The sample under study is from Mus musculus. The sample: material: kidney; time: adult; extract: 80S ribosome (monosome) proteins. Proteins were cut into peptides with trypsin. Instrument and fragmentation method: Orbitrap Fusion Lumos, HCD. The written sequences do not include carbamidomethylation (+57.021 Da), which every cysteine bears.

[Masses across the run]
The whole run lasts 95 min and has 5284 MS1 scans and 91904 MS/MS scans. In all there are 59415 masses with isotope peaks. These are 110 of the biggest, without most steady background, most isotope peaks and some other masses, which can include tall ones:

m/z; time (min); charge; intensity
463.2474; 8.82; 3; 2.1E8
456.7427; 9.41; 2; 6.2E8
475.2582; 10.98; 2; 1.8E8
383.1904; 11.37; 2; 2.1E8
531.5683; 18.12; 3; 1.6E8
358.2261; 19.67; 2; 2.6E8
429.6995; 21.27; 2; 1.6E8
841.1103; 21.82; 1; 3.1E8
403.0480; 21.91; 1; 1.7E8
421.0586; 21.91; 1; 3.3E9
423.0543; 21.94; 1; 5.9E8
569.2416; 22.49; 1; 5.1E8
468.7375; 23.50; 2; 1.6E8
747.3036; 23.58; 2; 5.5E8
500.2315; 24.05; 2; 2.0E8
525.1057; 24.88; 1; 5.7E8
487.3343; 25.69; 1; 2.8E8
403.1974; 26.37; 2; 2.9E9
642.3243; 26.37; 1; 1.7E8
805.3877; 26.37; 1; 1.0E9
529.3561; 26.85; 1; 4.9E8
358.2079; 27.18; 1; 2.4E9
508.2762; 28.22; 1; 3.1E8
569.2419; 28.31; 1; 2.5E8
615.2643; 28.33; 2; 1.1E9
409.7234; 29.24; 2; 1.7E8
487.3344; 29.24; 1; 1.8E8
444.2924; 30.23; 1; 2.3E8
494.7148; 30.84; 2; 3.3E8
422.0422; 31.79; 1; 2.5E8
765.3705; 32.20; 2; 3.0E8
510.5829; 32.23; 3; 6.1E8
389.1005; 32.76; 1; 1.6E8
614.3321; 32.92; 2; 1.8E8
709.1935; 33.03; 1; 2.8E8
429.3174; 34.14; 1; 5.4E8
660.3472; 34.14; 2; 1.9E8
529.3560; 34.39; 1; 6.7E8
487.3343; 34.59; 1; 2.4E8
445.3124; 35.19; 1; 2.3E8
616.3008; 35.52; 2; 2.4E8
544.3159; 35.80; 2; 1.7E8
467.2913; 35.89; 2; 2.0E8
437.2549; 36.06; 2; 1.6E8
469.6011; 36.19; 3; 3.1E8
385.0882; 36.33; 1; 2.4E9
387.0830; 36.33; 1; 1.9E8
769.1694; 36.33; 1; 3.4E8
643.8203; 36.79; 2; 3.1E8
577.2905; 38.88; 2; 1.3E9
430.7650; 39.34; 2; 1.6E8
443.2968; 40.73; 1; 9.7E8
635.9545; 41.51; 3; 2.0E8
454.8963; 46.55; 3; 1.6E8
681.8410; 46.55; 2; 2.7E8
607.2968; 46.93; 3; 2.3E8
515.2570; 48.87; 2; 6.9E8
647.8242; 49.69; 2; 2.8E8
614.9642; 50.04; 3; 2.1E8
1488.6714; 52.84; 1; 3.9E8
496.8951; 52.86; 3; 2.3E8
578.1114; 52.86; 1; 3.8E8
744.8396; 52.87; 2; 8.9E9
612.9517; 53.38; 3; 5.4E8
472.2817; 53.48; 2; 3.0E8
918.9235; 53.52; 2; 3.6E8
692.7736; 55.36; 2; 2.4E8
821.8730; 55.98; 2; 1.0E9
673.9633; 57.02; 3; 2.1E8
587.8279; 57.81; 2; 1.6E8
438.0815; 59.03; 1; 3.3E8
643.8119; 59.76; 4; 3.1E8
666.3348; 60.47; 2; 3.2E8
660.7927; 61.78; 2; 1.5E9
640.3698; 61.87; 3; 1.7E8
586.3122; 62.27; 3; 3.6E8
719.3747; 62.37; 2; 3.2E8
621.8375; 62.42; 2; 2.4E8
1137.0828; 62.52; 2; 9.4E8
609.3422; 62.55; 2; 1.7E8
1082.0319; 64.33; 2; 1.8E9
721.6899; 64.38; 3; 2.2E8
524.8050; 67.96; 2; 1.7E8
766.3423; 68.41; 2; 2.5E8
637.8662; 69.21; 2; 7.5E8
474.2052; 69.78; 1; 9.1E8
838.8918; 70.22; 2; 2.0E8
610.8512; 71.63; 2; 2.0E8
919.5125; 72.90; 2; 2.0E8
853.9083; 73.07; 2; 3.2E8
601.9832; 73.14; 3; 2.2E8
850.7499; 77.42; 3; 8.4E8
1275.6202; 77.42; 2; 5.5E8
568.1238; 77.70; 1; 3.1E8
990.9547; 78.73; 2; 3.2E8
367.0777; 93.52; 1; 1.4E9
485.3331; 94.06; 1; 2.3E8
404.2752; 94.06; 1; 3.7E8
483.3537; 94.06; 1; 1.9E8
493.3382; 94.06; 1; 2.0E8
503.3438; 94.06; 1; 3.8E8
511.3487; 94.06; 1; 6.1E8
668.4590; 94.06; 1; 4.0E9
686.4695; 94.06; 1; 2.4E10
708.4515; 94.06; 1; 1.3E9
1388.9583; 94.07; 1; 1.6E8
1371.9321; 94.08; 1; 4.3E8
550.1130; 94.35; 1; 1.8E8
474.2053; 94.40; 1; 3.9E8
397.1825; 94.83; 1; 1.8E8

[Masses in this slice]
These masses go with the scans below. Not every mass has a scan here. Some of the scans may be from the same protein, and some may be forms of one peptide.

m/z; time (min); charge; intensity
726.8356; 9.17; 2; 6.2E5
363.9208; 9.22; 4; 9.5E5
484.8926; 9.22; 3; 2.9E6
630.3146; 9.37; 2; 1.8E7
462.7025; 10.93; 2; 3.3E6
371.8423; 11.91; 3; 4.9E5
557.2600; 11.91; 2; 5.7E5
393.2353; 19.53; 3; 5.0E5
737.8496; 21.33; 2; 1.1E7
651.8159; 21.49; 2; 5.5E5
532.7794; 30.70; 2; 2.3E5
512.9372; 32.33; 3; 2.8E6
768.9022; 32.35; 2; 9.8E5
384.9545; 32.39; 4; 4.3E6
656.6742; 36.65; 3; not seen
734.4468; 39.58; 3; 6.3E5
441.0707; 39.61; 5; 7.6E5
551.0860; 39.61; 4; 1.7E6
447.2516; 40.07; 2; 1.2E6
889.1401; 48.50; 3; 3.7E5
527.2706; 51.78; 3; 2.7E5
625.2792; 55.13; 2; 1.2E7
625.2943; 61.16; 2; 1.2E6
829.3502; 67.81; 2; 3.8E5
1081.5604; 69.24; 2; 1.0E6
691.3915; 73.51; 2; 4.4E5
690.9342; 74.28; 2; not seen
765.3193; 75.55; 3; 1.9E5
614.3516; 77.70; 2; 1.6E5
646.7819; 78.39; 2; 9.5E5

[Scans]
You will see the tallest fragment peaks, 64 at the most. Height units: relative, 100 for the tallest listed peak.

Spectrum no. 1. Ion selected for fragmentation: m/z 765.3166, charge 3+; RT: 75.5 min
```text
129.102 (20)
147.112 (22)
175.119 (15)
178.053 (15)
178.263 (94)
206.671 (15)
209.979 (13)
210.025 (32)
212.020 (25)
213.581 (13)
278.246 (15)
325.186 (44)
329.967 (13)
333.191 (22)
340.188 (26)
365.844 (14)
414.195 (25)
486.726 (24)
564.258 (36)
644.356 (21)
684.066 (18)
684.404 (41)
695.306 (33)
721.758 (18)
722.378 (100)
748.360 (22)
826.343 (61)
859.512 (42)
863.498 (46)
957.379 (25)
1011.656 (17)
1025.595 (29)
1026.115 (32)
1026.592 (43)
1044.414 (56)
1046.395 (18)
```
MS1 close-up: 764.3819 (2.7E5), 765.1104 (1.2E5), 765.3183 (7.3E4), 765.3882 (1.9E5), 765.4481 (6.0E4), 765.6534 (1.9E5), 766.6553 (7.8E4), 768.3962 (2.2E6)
Interpreted peaks: 147.112 -> y1 | 333.191 -> y2 | 564.258 -> y4 | 695.306 -> y5 | 826.343 -> y6 | 957.379 -> y7 | 1044.414 -> y8 | 129.102 -> y1-H2O | 486.726 -> b9-H2O++
Rank 1: EKGEATCITEMSMMMACWK
Reliability: highly likely
Source protein: Small ribosomal subunit protein mS37 (Chchd1, Q9CQA6)

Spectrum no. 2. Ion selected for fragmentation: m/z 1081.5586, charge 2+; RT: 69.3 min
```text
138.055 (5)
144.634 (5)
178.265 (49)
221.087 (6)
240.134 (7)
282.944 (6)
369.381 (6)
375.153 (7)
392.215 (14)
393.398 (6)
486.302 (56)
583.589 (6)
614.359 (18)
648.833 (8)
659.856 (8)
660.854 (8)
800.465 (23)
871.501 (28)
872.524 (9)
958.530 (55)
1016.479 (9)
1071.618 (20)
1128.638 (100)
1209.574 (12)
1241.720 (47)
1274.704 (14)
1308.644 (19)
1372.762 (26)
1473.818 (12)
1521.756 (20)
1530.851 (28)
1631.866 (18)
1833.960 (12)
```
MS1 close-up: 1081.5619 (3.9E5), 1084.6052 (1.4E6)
Interpreted peaks: 486.302 -> y4 | 614.359 -> y5 | 800.465 -> y7 | 871.501 -> y8 | 958.530 -> y9 | 1071.618 -> y10 | 1128.638 -> y11 | 1241.720 -> y12 | 1372.762 -> y13 | 1473.818 -> y14 | 1530.851 -> y15 | 1631.866 -> y16 | 1833.960 -> y18 | 240.134 -> b3-H2O | 1016.479 -> b11-H2O | 375.153 -> int(ASDT)
Rank 1: AVSASDTGTMLGLSASVQPLTR
Reliability: almost certain
Source protein: Solute carrier family 22 member 18 (Slc67a1, Q78KK3)

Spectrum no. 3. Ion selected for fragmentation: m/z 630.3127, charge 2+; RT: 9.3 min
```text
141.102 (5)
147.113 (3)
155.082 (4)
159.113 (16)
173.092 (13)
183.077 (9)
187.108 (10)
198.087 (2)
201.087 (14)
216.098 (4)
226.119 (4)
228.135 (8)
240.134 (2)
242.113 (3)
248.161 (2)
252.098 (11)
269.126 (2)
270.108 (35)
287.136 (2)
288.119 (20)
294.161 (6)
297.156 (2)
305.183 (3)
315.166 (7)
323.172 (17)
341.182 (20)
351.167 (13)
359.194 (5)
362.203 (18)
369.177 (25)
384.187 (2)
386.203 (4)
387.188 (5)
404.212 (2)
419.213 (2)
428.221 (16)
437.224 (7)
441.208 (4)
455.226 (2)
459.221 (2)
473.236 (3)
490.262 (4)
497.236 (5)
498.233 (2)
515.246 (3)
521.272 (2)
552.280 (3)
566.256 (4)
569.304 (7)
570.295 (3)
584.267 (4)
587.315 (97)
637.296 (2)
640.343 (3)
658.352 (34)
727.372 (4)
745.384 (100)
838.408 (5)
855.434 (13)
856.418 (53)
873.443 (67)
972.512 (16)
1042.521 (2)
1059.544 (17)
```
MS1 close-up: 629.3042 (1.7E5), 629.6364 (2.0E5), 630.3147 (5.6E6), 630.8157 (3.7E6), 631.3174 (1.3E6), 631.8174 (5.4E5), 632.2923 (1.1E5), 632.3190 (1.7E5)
Interpreted peaks: 147.113 -> y1 | 248.161 -> y2 | 305.183 -> y3 | 362.203 -> y4 | 490.262 -> y5 | 587.315 -> y6 | 294.161 -> y6++ | 658.352 -> y7 | 745.384 -> y8 | 873.443 -> y9 | 437.224 -> y9++ | 972.512 -> y10 | 1059.544 -> y11 | 201.087 -> b2 | 288.119 -> b3 | 387.188 -> b4 | 515.246 -> b5 | 473.236 -> y5-NH3 | 569.304 -> y6-H2O | 640.343 -> y7-H2O | 727.372 -> y8-H2O | 855.434 -> y9-H2O | 856.418 -> y9-NH3 | 428.221 -> y9-H2O++ | 1042.521 -> y11-NH3 | 521.272 -> y11-H2O++ | 183.077 -> b2-H2O | 270.108 -> b3-H2O | 369.177 -> b4-H2O | 497.236 -> b5-H2O | 584.267 -> b6-H2O | 173.092 -> a2 | 359.194 -> a4 | 159.113 -> int(SV-CO) | 187.108 -> int(SV) | 198.087 -> int(QS-H2O) | 216.098 -> int(QS) | 226.119 -> int(PQ) | 228.135 -> int(VQ) | 269.126 -> int(QSA-H2O) | 287.136 -> int(QSA) | 297.156 -> int(APQ) | 315.166 -> int(SVQ) | 384.187 -> int(QSAP) | 386.203 -> int(ASVQ) | 441.208 -> int(PQGGT)
Rank 1: EASVQSAPQGGTK
Reliability: almost certain
Source protein: Solute carrier family 22 member 18 (Slc67a1, Q78KK3)

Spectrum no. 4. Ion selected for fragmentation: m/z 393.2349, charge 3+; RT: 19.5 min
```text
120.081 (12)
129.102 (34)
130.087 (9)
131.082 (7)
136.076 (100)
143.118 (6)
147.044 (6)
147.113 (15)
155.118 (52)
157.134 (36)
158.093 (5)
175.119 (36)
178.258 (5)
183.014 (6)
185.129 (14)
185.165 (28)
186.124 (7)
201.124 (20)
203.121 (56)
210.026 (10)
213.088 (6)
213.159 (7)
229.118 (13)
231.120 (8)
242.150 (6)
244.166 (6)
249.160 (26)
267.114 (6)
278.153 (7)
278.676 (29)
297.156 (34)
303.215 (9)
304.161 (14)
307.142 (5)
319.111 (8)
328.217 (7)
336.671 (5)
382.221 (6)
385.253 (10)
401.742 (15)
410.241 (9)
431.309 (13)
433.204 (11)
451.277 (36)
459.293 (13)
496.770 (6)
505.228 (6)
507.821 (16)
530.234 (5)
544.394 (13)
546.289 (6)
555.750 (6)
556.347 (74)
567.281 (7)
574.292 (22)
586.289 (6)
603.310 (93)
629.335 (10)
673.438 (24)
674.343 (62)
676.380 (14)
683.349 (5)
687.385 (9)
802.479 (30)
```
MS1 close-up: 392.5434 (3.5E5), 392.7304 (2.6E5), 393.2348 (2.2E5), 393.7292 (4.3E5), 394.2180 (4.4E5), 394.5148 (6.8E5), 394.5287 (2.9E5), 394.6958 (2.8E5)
Interpreted peaks: 175.119 -> y1 | 303.215 -> y2 | 431.309 -> y3 | 544.394 -> y4 | 673.438 -> y5 | 802.479 -> y6 | 401.742 -> y6++ | 451.277 -> y7++ | 507.821 -> y8++ | 158.093 -> y1-NH3 | 328.217 -> y5-H2O++ | 249.160 -> a2 | 136.076 -> Imm-Y
Rank 1: YLVEEIKKR
Reliability: almost certain
Source protein: Cysteine sulfinic acid decarboxylase (Csad, Q9DBE0)
Probable co-eluting peptide: LAGIEER, charge 2, m/z 394.22; its peaks: 185.129 -> b2 | 242.150 -> b3 | 304.161 -> y2 | 433.204 -> y3 | 546.289 -> y4 | 603.310 -> y5 | 674.343 -> y6

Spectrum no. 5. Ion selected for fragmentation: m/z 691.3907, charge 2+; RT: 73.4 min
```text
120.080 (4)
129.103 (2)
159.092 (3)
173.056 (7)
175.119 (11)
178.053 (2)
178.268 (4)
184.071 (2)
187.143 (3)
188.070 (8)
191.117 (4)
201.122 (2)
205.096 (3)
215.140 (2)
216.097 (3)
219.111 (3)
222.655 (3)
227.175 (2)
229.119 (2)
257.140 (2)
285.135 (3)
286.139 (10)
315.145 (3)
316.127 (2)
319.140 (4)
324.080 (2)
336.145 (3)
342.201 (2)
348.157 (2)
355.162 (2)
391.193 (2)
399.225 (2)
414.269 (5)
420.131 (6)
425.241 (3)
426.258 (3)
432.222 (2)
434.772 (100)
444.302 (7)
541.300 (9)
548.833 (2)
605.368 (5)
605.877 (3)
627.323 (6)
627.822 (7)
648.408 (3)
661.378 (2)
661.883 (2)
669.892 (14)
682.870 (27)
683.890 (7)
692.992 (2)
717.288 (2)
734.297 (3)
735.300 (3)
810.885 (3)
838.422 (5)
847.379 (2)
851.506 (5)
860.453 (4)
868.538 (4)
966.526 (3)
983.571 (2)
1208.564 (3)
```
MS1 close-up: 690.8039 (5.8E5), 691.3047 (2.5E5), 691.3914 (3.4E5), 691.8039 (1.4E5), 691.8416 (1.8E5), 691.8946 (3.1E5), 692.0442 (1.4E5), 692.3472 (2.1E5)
Interpreted peaks: 175.119 -> y1 | 444.302 -> y3 | 868.538 -> y7 | 434.772 -> y7++ | 983.571 -> y8 | 548.833 -> y9++ | 605.368 -> y10++ | 173.056 -> b1 | 286.139 -> b2 | 399.225 -> b3 | 851.506 -> y7-NH3 | 426.258 -> y7-NH3++ | 966.526 -> y8-NH3 | 682.870 -> prec-NH3++ | 201.122 -> int(ID-CO) | 227.175 -> int(II) | 229.119 -> int(ID) | 342.201 -> int(IID) | 425.241 -> int(IDPV)
Rank 1: [+43.0058]-EIIDPVLDRIR
Reliability: highly likely
Source protein: Tubulin alpha-4A chain (Tuba4a, P68368)

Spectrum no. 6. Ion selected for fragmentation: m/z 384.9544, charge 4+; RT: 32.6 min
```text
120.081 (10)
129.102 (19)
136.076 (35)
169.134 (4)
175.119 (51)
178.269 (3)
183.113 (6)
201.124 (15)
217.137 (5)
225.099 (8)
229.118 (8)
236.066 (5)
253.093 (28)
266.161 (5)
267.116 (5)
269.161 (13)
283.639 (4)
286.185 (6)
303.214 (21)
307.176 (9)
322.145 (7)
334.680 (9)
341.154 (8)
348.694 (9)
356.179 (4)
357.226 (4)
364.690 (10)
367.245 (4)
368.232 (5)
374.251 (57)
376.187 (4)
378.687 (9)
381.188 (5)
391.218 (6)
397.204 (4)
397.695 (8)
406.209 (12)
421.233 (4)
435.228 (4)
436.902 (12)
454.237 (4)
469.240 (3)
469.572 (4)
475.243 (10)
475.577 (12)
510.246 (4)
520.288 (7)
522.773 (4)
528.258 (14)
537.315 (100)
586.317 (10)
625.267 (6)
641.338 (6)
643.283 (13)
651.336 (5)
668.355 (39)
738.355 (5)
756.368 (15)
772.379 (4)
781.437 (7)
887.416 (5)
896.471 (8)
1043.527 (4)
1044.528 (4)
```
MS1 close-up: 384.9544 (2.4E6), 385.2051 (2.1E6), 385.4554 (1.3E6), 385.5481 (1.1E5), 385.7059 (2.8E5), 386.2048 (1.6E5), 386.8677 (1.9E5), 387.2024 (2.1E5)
Interpreted peaks: 175.119 -> y1 | 303.214 -> y2 | 374.251 -> y3 | 537.315 -> y4 | 269.161 -> y4++ | 668.355 -> y5 | 334.680 -> y5++ | 781.437 -> y6 | 896.471 -> y7 | 1043.527 -> y8 | 586.317 -> y9++ | 436.902 -> y10+++ | 475.243 -> y11+++ | 229.118 -> b2 | 641.338 -> b5 | 756.368 -> b6 | 378.687 -> b6++ | 435.228 -> b7++ | 286.185 -> y2-NH3 | 357.226 -> y3-NH3 | 520.288 -> y4-NH3 | 738.355 -> b6-H2O | 201.124 -> a2 | 225.099 -> int(DH-CO) | 253.093 -> int(DH) | 266.161 -> int(HK) | 376.187 -> int(FDL) | 381.188 -> int(DHK) | 528.258 -> int(DHKF) | 120.081 -> Imm-F | 136.076 -> Imm-Y | 475.577 -> y11+++ 13C | 1044.528 -> y8 13C
Rank 1: LDHKFDLMYAKR
Reliability: almost certain
Source protein: Tubulin alpha-4A chain (Tuba4a, P68368) (or a close relative)

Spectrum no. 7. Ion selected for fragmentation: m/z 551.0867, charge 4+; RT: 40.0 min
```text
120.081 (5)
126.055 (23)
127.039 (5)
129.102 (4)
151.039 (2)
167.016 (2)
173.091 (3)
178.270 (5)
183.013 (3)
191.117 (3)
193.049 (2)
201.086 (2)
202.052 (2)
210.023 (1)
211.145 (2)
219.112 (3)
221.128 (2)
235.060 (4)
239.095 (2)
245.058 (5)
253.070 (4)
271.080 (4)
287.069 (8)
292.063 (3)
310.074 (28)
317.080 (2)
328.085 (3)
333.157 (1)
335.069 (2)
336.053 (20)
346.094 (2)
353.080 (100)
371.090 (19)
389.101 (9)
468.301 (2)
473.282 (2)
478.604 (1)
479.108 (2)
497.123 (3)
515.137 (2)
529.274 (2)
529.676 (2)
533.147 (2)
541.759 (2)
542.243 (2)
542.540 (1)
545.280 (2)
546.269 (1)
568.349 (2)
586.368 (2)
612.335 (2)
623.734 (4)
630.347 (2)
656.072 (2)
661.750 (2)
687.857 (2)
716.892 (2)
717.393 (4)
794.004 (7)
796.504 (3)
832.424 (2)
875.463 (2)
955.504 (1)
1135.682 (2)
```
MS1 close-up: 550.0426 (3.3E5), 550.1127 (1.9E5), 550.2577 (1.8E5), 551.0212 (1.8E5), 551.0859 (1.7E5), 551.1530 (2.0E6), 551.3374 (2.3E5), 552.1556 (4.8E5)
Interpreted peaks: 473.282 -> y4 | 586.368 -> y5 | 796.504 -> y7 | 1135.682 -> y10 | 568.349 -> y10++ | 794.004 -> y14++ | 529.676 -> y14+++ | 623.734 -> y17+++ | 661.750 -> y18+++ | 219.112 -> b2 | 333.157 -> b3 | 191.117 -> a2 | 120.081 -> Imm-F
Rank 1: FANPGKPILKPNKPLILANR
Reliability: highly likely
Source protein: Small ribosomal subunit protein mS37 (Chchd1, Q9CQA6)

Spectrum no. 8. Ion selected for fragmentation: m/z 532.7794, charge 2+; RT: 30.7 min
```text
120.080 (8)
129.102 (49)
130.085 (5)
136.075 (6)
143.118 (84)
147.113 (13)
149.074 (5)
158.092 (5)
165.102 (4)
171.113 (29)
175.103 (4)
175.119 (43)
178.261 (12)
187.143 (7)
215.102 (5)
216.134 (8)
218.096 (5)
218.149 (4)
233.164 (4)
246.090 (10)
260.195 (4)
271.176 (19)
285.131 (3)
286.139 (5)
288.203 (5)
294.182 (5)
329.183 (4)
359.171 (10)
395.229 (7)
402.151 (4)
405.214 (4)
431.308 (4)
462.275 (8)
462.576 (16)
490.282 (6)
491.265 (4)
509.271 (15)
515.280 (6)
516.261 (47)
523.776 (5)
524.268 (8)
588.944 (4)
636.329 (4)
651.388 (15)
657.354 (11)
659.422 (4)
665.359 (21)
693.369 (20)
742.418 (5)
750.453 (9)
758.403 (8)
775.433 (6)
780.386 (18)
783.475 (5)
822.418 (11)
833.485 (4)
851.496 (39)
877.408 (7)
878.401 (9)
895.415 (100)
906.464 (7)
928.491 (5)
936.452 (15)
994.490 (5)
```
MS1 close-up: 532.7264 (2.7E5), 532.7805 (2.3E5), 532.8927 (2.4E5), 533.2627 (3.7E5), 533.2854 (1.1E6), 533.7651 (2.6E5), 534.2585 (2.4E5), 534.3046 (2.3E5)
Interpreted peaks: 147.113 -> y1 | 218.149 -> y2 | 462.275 -> y4 | 636.329 -> y6 | 822.418 -> y7 | 936.452 -> y8 | 516.261 -> b4 | 129.102 -> y1-H2O | 130.085 -> y1-NH3 | 523.776 -> prec-H2O++ | 524.268 -> prec-NH3++ | 120.080 -> Imm-F
Rank 1: KNWSSPFAK
Reliability: almost certain
Source protein: Aspartate--tRNA ligase, mitochondrial (Dars2, Q8BIP0)
Probable co-eluting peptide: AVDDGVNTFK, charge 2, m/z 533.26; its peaks: 171.113 -> b2 | 286.139 -> b3 | 294.182 -> y2 | 395.229 -> y3 | 509.271 -> y4 | 665.359 -> y6 | 780.386 -> y7 | 895.415 -> y8

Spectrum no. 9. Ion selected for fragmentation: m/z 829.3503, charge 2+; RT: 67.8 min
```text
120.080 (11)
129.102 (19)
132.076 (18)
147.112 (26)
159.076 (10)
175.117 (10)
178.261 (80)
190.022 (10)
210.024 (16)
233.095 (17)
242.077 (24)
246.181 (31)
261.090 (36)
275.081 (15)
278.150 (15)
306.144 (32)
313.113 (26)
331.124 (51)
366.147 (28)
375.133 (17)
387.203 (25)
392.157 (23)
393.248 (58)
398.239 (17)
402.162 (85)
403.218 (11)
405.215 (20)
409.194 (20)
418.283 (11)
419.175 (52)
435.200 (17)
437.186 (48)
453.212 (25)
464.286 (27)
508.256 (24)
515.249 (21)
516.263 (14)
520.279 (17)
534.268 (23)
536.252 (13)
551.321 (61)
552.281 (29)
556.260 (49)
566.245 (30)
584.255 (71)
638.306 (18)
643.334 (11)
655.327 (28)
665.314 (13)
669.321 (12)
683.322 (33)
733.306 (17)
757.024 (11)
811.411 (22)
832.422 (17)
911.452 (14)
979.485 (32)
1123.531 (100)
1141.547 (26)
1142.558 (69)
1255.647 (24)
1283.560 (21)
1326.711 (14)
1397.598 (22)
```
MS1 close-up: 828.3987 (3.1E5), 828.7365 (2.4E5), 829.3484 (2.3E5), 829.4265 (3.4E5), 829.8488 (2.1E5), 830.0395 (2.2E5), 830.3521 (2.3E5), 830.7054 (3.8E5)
Interpreted peaks: 147.112 -> y1 | 278.150 -> y2 | 669.321 -> y5 | 911.452 -> y7 | 1123.531 -> y9 | 1283.560 -> y10 | 1397.598 -> y11 | 261.090 -> b2 | 375.133 -> b3 | 129.102 -> y1-H2O | 233.095 -> a2
Rank 1: MENCPDELYDIMK
Reliability: almost certain
Source protein: Tyrosine-protein kinase Lyn (Lyn, P25911)

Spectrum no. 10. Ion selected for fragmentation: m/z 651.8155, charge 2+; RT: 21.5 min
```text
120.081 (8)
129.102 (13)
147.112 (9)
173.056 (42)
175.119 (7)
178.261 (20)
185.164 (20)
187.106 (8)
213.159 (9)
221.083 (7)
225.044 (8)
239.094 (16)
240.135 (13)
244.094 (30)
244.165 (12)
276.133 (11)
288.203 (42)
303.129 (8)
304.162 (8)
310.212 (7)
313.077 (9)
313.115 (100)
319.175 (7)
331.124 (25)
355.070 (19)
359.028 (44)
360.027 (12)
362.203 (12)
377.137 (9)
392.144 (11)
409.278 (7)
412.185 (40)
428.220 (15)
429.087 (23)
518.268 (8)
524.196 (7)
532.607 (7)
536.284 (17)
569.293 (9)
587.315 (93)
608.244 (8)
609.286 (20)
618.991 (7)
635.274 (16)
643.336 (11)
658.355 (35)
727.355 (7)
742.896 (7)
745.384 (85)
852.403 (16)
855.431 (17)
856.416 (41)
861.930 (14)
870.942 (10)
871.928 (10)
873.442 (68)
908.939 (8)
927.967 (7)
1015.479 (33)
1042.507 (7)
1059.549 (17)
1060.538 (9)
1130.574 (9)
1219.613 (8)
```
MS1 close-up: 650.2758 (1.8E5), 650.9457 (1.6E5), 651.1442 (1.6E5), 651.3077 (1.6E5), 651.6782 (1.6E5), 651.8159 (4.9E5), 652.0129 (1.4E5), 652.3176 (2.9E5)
Relative to scan 3, the neutral mass is about 43.01 Da heavier. The peaks in common include scan 3's y1, y4, y6, y7, y8, y9 and y11. Shifted by that mass: scan 3's b2 to 244.094, b3 to 331.124.
Interpreted peaks: 147.112 -> y1 | 362.203 -> y4 | 587.315 -> y6 | 658.355 -> y7 | 745.384 -> y8 | 873.442 -> y9 | 1059.549 -> y11 | 1130.574 -> y12 | 173.056 -> b1 | 244.094 -> b2 | 331.124 -> b3 | 129.102 -> y1-H2O | 855.431 -> y9-H2O | 856.416 -> y9-NH3 | 428.220 -> y9-H2O++ | 1042.507 -> y11-NH3 | 313.115 -> b3-H2O | 412.185 -> b4-H2O | 303.129 -> a3 | 187.106 -> int(SV)
Rank 1: [+43.0058]-EASVQSAPQGGTK
Reliability: highly likely
Source protein: Solute carrier family 22 member 18 (Slc67a1, Q78KK3)

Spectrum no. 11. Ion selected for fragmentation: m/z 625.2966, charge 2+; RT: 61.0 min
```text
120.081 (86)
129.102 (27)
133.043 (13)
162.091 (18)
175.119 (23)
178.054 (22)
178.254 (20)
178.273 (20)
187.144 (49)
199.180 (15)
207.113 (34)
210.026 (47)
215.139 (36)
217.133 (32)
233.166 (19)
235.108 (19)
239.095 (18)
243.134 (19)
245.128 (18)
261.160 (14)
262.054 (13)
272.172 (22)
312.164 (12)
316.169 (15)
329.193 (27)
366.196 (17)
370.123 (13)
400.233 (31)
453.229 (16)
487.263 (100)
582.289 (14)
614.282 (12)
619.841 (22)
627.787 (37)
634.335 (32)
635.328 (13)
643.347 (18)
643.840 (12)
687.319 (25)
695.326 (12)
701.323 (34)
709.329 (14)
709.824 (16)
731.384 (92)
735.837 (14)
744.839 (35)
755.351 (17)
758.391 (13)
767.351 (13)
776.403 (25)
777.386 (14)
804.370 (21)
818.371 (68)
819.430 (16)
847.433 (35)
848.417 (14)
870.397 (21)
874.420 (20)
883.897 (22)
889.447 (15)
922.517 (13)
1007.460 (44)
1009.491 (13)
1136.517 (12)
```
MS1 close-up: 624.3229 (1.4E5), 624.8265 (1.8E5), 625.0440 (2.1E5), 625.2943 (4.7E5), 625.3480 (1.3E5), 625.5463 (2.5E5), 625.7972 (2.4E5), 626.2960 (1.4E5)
Interpreted peaks: 175.119 -> y1 | 776.403 -> y6 | 847.433 -> y7 | 1007.460 -> y8 | 1136.517 -> y9 | 243.134 -> b2 | 643.347 -> y5-H2O | 758.391 -> y6-H2O | 215.139 -> a2 | 133.043 -> Imm-C(cam)
Rank 1: LECADLLEMR
Reliability: highly likely
Source protein: Aspartate--tRNA ligase, mitochondrial (Dars2, Q8BIP0)

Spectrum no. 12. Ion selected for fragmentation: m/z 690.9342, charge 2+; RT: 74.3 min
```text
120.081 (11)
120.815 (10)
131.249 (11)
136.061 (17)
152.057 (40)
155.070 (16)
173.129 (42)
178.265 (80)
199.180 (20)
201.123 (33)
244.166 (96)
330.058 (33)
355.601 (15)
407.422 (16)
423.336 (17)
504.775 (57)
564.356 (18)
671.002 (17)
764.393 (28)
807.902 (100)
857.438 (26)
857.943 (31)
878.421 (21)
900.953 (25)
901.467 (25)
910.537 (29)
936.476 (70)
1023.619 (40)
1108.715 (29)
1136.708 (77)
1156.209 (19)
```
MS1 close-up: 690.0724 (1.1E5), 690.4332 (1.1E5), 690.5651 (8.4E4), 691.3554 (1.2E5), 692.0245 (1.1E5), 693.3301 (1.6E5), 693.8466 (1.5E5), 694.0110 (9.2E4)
Interpreted peaks: 244.166 -> y2 | 910.537 -> b8 | 1023.619 -> b9 | 1136.708 -> b10 | 1108.715 -> a10
Rank 1: RGIVLLEELLPK as its M+1 isotope
Reliability: more likely than not
Source protein: Mitochondrial fission 1 protein (Fis1, Q9CQ92), if the peptide is right

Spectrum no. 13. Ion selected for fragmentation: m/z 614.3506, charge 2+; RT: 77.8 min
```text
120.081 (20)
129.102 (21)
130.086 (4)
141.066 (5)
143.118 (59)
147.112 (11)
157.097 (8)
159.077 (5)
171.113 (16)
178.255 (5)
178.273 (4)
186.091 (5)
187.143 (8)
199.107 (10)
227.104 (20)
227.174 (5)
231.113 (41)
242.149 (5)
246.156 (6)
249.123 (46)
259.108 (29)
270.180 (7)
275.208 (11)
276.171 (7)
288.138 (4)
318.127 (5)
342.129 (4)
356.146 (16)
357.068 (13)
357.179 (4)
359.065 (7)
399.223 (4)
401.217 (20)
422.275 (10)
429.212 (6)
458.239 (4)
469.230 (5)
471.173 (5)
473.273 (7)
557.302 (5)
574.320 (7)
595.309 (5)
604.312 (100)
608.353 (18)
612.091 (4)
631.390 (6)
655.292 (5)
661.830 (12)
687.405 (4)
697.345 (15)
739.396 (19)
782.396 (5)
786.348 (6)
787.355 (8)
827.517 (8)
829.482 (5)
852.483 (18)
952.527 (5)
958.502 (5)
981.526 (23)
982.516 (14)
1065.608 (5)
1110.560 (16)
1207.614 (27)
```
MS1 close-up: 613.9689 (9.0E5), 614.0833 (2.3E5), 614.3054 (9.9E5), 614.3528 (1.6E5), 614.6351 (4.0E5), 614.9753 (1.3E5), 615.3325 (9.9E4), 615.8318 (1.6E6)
Interpreted peaks: 147.112 -> y1 | 473.273 -> y4 | 574.320 -> y5 | 687.405 -> y6 | 829.482 -> y8 | 157.097 -> b1 | 270.180 -> b2 | 399.223 -> b3 | 852.483 -> b8 | 130.086 -> y1-NH3 | 557.302 -> y5-NH3 | 129.102 -> a1
Rank 1: [+43.0058]-LLEAAITPQTK
Reliability: about even
Source protein: Cystathionine gamma-lyase (Cth, Q8VCN5), if the peptide is right

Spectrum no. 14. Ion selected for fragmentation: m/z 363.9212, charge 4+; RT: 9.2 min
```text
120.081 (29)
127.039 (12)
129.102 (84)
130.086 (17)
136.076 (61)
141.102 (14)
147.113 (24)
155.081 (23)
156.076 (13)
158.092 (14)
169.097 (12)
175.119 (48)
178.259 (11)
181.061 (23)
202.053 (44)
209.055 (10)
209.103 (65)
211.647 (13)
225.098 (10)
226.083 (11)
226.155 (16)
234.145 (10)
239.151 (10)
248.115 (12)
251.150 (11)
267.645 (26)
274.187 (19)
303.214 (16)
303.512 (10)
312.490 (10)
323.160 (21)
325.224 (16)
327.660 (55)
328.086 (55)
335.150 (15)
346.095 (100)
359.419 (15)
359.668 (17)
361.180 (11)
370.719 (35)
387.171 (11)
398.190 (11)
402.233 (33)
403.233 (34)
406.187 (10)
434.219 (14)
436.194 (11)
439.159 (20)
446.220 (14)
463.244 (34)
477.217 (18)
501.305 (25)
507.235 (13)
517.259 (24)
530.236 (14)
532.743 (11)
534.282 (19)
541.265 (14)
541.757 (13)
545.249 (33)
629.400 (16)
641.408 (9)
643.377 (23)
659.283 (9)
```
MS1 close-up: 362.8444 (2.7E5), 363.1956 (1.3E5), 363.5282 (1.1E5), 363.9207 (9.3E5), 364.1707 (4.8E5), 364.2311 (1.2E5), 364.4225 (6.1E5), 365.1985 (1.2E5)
Interpreted peaks: 147.113 -> y1 | 303.214 -> y2 | 463.244 -> y3 | 534.282 -> y4 | 267.645 -> y4++ | 541.265 -> y8++ | 361.180 -> y8+++ | 436.194 -> b10+++ | 129.102 -> y1-H2O | 130.086 -> y1-NH3 | 446.220 -> y3-NH3 | 517.259 -> y4-NH3 | 323.160 -> y5-H2O++ | 225.098 -> b2-H2O | 226.083 -> b2-NH3 | 359.419 -> prec-H2O++++ | 359.668 -> prec-NH3++++ | 120.081 -> Imm-F
Rank 1: QNEFRDEACRK
Reliability: almost certain
Source protein: Small ribosomal subunit protein mS37 (Chchd1, Q9CQA6)

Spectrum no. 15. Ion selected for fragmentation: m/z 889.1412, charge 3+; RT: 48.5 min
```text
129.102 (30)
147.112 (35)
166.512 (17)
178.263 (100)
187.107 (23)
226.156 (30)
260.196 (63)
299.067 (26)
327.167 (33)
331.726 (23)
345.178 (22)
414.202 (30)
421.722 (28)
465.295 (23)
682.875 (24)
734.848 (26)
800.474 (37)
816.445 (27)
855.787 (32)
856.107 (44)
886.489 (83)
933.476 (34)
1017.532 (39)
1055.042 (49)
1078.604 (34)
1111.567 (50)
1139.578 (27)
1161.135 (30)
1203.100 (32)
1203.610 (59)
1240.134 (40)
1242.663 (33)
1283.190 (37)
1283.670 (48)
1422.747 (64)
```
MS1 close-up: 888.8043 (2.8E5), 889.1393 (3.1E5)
Interpreted peaks: 147.112 -> y1 | 260.196 -> y2 | 886.489 -> y8 | 1017.532 -> y9 | 1242.663 -> y11 | 933.476 -> y17++ | 1055.042 -> y19++ | 1111.567 -> y20++ | 1161.135 -> y21++ | 1240.134 -> y23++ | 1283.670 -> y24++ | 856.107 -> y24+++ | 187.107 -> b2 | 345.178 -> b4 | 800.474 -> b8 | 1203.610 -> b23++ | 129.102 -> y1-H2O | 1203.100 -> y22-NH3++ | 327.167 -> b4-H2O | 226.156 -> int(PK)
Rank 1: VSGTVISRPPGQEN[+0.9840]PKMPTGEIEIK
Reliability: more likely than not
Competing matches: VSGTVISRPPGQ[+0.9840]ENPKMPTGEIEIK (less likely)
Source protein: Aspartate--tRNA ligase, mitochondrial (Dars2, Q8BIP0)

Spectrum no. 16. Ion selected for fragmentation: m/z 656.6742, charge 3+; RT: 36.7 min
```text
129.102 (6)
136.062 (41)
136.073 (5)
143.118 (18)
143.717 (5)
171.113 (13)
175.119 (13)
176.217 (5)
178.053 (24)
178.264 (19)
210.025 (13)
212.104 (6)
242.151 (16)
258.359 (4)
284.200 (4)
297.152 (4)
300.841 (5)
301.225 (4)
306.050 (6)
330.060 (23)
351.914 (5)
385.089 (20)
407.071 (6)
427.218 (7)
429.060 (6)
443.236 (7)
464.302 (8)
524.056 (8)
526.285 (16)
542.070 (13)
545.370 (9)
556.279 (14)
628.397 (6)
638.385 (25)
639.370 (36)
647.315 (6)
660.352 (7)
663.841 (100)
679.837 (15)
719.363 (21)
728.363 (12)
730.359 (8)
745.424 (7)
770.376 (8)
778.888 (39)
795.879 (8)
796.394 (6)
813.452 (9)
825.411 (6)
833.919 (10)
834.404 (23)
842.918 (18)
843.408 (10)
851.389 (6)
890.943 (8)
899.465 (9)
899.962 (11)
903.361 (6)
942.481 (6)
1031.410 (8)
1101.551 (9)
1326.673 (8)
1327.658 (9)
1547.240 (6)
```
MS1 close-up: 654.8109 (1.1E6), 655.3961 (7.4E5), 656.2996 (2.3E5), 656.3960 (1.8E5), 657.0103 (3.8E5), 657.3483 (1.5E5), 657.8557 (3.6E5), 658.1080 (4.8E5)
Interpreted peaks: 175.119 -> y1 | 745.424 -> y6 | 1326.673 -> y11 | 663.841 -> y11++ | 728.363 -> y12++ | 778.888 -> y13++ | 842.918 -> y14++ | 899.465 -> y15++ | 171.113 -> b2 | 284.200 -> b3 | 719.363 -> y12-H2O++ | 770.376 -> y13-NH3++ | 833.919 -> y14-H2O++ | 834.404 -> y14-NH3++ | 890.943 -> y15-NH3++ | 143.118 -> a2 | 899.962 -> y15++ 13C
Rank 1: GLLQTEPQNNQAKELER
Reliability: almost certain
Source protein: Mitochondrial fission 1 protein (Fis1, Q9CQ92)

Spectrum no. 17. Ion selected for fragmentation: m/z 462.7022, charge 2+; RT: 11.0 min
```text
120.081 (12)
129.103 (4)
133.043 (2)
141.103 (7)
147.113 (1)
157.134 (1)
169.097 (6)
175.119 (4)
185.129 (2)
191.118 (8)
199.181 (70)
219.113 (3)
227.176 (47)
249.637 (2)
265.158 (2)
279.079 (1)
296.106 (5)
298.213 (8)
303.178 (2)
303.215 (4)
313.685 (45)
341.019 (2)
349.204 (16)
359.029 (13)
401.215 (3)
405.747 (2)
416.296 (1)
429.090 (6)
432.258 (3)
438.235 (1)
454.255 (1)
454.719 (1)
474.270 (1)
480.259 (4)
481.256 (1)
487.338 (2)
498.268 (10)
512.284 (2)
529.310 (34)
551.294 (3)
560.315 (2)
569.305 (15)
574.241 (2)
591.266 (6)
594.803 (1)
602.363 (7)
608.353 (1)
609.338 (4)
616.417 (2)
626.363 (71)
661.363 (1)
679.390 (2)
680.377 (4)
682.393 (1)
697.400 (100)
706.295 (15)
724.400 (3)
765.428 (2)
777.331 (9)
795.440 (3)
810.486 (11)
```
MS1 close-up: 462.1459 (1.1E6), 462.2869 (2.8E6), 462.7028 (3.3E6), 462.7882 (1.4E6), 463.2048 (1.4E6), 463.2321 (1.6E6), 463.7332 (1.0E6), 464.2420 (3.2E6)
Interpreted peaks: 175.119 -> y1 | 303.178 -> y3 | 591.266 -> y5 | 706.295 -> y6 | 777.331 -> y7 | 219.113 -> b2 | 574.241 -> y5-NH3 | 191.118 -> a2 | 120.081 -> Imm-F | 133.043 -> Imm-C(cam)
Rank 1: FADQCGAR
Reliability: highly likely
Source protein: Solute carrier family 22 member 18 (Slc67a1, Q78KK3)

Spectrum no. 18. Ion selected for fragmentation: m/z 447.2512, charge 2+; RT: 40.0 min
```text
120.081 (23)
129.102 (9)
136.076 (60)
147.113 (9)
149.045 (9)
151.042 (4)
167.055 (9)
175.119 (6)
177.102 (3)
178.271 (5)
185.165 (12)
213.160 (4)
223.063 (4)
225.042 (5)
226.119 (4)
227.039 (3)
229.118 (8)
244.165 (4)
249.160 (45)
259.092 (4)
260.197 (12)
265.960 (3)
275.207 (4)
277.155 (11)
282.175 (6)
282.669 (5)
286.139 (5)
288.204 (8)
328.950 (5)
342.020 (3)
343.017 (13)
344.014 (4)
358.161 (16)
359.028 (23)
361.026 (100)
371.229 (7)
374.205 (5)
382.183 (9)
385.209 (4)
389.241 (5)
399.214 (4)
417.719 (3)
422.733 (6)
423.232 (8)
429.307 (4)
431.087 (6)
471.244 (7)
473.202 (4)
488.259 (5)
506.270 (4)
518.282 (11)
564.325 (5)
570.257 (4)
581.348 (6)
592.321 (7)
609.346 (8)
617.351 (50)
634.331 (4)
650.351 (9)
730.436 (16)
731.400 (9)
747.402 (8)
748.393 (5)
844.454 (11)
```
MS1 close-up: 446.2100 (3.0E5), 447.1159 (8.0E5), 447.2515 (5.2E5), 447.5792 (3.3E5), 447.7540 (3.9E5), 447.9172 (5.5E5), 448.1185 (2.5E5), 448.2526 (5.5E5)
Compared with scan 4, this peptide measures about 284.20 Da lighter. Shifted by that mass: that scan's y3 to 147.113 (y1 here), y4 to 260.197 (y2 here), y5 to 389.241 (y3 here), y6 to 518.282 (y4 here).
Interpreted peaks: 147.113 -> y1 | 260.197 -> y2 | 389.241 -> y3 | 518.282 -> y4 | 617.351 -> y5 | 730.436 -> y6 | 277.155 -> b2 | 129.102 -> y1-H2O | 371.229 -> y3-H2O | 249.160 -> a2 | 358.161 -> int(VEE) | 471.244 -> int(LVEE) | 136.076 -> Imm-Y
Rank 1: YLVEEIK
Reliability: almost certain
Source protein: Cysteine sulfinic acid decarboxylase (Csad, Q9DBE0)
Probable co-eluting peptide: VLDGIPPPYDKK, charge 3, m/z 447.92; its peaks: 213.160 -> b2 | 275.207 -> y2 | 385.209 -> b4 | 650.351 -> y5 | 747.402 -> y6 | 844.454 -> y7

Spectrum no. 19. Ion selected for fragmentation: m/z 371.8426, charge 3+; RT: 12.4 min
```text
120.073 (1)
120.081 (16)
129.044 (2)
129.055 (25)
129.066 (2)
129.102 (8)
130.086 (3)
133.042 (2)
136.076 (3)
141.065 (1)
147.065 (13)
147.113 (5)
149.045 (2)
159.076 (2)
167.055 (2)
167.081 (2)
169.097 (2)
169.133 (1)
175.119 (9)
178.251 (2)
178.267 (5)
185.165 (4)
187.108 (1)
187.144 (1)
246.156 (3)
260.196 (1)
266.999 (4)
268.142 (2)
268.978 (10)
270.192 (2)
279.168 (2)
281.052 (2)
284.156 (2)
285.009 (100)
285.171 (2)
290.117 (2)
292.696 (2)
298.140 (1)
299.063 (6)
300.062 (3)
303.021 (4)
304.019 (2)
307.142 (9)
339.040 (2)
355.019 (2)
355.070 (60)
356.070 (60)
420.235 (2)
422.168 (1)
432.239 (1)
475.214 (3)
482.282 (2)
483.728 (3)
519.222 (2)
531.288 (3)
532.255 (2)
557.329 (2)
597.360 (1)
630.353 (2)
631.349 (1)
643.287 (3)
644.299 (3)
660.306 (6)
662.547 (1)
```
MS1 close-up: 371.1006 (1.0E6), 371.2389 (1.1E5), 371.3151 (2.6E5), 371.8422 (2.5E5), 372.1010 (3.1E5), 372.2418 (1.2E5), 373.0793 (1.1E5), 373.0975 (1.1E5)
Interpreted peaks: 147.113 -> y1 | 307.142 -> y2 | 422.168 -> y3 | 519.222 -> y4 | 483.728 -> y7++ | 432.239 -> b3 | 129.102 -> y1-H2O | 130.086 -> y1-NH3 | 290.117 -> y2-NH3 | 475.214 -> y7-NH3++ | 120.081 -> Imm-F | 133.042 -> Imm-C(cam) | 136.076 -> Imm-Y
Rank 1: FQRYPDCK
Reliability: highly likely
Source protein: Cysteine sulfinic acid decarboxylase (Csad, Q9DBE0)

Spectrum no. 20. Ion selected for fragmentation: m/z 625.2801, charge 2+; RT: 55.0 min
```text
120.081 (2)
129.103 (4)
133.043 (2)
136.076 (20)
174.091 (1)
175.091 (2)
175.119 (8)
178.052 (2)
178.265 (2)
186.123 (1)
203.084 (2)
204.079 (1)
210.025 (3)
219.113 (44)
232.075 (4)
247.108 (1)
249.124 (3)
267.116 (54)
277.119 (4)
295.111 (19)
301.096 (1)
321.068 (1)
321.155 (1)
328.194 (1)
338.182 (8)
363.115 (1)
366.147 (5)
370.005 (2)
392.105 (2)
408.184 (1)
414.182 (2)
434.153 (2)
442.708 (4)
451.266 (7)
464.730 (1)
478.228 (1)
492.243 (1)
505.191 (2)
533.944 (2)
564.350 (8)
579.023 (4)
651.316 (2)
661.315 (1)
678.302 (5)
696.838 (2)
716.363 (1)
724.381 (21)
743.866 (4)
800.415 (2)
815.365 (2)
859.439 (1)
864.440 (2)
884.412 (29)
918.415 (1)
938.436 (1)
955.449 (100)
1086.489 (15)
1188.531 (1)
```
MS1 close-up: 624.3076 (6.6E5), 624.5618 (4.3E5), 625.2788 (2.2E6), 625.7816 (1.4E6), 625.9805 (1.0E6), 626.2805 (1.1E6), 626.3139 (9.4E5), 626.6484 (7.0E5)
Interpreted peaks: 175.119 -> y1 | 338.182 -> y2 | 451.266 -> y3 | 564.350 -> y4 | 724.381 -> y5 | 884.412 -> y6 | 442.708 -> y6++ | 955.449 -> y7 | 478.228 -> y7++ | 1086.489 -> y8 | 295.111 -> b2 | 366.147 -> b3 | 321.155 -> y2-NH3 | 267.116 -> a2 | 175.091 -> int(MA-CO) | 203.084 -> int(MA) | 204.079 -> int(AC-CO) | 232.075 -> int(AC) | 321.068 -> int(CC) | 363.115 -> int(MAC) | 392.105 -> int(ACC) | 434.153 -> int(CCL) | 505.191 -> int(ACCL) | 133.043 -> Imm-C(cam) | 136.076 -> Imm-Y
Rank 1: YMACCLLYR
Reliability: almost certain
Source protein: Tubulin alpha-4A chain (Tuba4a, P68368) (or a close relative)
Probable co-eluting peptide: FELGKLMELHGEGGSSGK, charge 3, m/z 625.98; its peaks: 277.119 -> b2 | 492.243 -> y6 | 678.302 -> y8 | 815.365 -> y9 | 1188.531 -> y12

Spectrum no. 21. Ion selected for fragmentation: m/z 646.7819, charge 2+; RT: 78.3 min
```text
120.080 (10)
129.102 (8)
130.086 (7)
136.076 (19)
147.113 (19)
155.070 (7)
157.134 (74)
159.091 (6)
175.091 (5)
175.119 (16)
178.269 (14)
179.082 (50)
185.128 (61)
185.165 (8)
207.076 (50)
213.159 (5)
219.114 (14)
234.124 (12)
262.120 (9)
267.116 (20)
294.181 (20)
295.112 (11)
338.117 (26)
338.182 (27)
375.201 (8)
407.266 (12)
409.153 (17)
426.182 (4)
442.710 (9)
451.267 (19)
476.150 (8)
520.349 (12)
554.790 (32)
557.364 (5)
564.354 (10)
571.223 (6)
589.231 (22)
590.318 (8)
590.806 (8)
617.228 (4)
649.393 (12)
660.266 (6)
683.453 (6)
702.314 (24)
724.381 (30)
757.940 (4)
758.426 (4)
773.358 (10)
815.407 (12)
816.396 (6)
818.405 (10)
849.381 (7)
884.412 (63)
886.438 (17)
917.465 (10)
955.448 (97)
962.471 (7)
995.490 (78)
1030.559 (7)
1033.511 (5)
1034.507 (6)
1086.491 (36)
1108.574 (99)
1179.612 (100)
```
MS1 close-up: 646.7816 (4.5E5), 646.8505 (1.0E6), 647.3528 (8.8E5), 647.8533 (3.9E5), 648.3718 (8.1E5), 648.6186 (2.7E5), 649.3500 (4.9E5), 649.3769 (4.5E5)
Compared with scan 20, the neutral mass is about 43.00 Da heavier. Shared peaks include scan 20's y2, y3, y4, y5, y6, y6++, y7 and y8. Shifted by that mass: that scan's b2 to 338.117, b3 to 409.153.
Interpreted peaks: 175.119 -> y1 | 338.182 -> y2 | 451.267 -> y3 | 564.354 -> y4 | 724.381 -> y5 | 884.412 -> y6 | 442.710 -> y6++ | 955.448 -> y7 | 1086.491 -> y8 | 207.076 -> b1 | 338.117 -> b2 | 409.153 -> b3 | 179.082 -> a1 | 136.076 -> Imm-Y
Rank 1: [+43.0058]-YMACCLLYR
Reliability: highly likely
Source protein: Tubulin alpha-4A chain (Tuba4a, P68368) (or a close relative)

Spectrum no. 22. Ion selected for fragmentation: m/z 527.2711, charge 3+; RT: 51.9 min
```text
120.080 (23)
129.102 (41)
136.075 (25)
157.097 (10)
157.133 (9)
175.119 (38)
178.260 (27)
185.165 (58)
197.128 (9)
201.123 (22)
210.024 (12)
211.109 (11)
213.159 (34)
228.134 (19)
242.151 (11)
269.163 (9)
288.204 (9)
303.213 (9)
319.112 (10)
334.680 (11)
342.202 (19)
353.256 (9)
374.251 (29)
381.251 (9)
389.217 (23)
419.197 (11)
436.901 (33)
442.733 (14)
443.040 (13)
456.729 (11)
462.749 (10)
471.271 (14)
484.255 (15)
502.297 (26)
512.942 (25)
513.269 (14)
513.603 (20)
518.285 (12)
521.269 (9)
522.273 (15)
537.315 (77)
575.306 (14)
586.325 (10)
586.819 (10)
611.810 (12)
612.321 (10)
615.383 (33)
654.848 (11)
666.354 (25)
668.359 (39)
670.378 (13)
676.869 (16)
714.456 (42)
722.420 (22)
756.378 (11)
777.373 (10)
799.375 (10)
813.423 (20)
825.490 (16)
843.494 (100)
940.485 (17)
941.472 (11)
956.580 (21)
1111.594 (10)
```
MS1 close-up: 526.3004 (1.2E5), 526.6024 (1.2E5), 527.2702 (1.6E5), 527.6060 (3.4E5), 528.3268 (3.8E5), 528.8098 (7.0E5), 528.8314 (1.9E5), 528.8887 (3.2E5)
Compared with scan 6, the neutral mass is about 43.00 Da heavier. Recurring here: scan 6's y2, y3, y4, y4++, y5, y5++, y9++ and y10+++. Shifted by that mass, divided by the ion's charge: scan 6's b6 to 799.375, b7++ to 456.729.
Interpreted peaks: 175.119 -> y1 | 303.213 -> y2 | 374.251 -> y3 | 537.315 -> y4 | 269.163 -> y4++ | 668.359 -> y5 | 334.680 -> y5++ | 522.273 -> y8++ | 586.325 -> y9++ | 654.848 -> y10++ | 436.901 -> y10+++ | 157.097 -> b1 | 799.375 -> b6 | 456.729 -> b7++ | 513.269 -> y8-H2O++ | 129.102 -> a1 | 521.269 -> prec-H2O+++ | 120.080 -> Imm-F | 136.075 -> Imm-Y
Rank 1: [+43.0058]-LDHKFDLMYAKR
Reliability: more likely than not
Source protein: Tubulin alpha-4A chain (Tuba4a, P68368) (or a close relative), if the peptide is right

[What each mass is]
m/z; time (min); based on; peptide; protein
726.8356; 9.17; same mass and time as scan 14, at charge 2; QNEFRDEACRK; Chchd1
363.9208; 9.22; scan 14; QNEFRDEACRK; Chchd1
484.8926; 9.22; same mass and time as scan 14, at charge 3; QNEFRDEACRK; Chchd1
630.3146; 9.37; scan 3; EASVQSAPQGGTK; Slc67a1
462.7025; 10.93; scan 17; FADQCGAR; Slc67a1
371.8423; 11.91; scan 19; FQRYPDCK; Csad
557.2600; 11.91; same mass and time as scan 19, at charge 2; FQRYPDCK; Csad
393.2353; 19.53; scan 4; YLVEEIKKR; Csad
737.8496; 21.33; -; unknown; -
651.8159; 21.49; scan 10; [+43.0058]-EASVQSAPQGGTK; Slc67a1
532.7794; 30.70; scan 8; KNWSSPFAK; Dars2
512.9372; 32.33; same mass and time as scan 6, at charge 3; LDHKFDLMYAKR; Tuba4a (or a close relative)
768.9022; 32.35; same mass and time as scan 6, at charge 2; LDHKFDLMYAKR; Tuba4a (or a close relative)
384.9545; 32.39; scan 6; LDHKFDLMYAKR; Tuba4a (or a close relative)
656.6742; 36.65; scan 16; GLLQTEPQNNQAKELER; Fis1
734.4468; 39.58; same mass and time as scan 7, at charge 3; FANPGKPILKPNKPLILANR; Chchd1
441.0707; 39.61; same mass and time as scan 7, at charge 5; FANPGKPILKPNKPLILANR; Chchd1
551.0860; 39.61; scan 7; FANPGKPILKPNKPLILANR; Chchd1
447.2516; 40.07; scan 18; YLVEEIK; Csad
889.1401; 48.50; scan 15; VSGTVISRPPGQEN[+0.9840]PKMPTGEIEIK (uncertain); Dars2
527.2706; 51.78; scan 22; [+43.0058]-LDHKFDLMYAKR (uncertain); Tuba4a (or a close relative), if the peptide is right
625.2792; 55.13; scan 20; YMACCLLYR; Tuba4a (or a close relative)
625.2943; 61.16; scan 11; LECADLLEMR; Dars2
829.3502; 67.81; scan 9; MENCPDELYDIMK; Lyn
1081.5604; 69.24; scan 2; AVSASDTGTMLGLSASVQPLTR; Slc67a1
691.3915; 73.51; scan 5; [+43.0058]-EIIDPVLDRIR; Tuba4a
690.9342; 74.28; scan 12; RGIVLLEELLPK as its M+1 isotope (uncertain); Fis1, if the peptide is right
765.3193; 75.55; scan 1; EKGEATCITEMSMMMACWK; Chchd1
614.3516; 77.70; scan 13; [+43.0058]-LLEAAITPQTK (only a guess); Cth, if the peptide is right
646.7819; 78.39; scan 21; [+43.0058]-YMACCLLYR; Tuba4a (or a close relative)

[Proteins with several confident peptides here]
- Scans 1, 7 and 14: 3 peptides of Small ribosomal subunit protein mS37 (Chchd1, Q9CQA6). These scans cover residues 13-32 and 39-68 of its 118 residues.
- Scans 2, 3, 10 and 17: 3 peptides of Solute carrier family 22 member 18 (Slc67a1, Q78KK3). These scans cover residues 66-73, 192-204 and 338-359 of its 406 residues.
- Scans 4, 18 and 19: 3 peptides of Cysteine sulfinic acid decarboxylase (Csad, Q9DBE0). These scans cover residues 165-172 and 390-398 of its 493 residues.
- Scans 5, 6, 20 and 21: 3 peptides of Tubulin alpha-4A chain (Tuba4a, P68368). These scans cover residues 113-123, 312-320 and 391-402 of its 448 residues. 2 of the peptides could also come from a close relative. Scan 22 may belong here too.
- Scans 8, 11 and 15: 3 peptides of Aspartate--tRNA ligase, mitochondrial (Dars2, Q8BIP0). These scans cover residues 117-141, 407-415 and 456-465 of its 653 residues.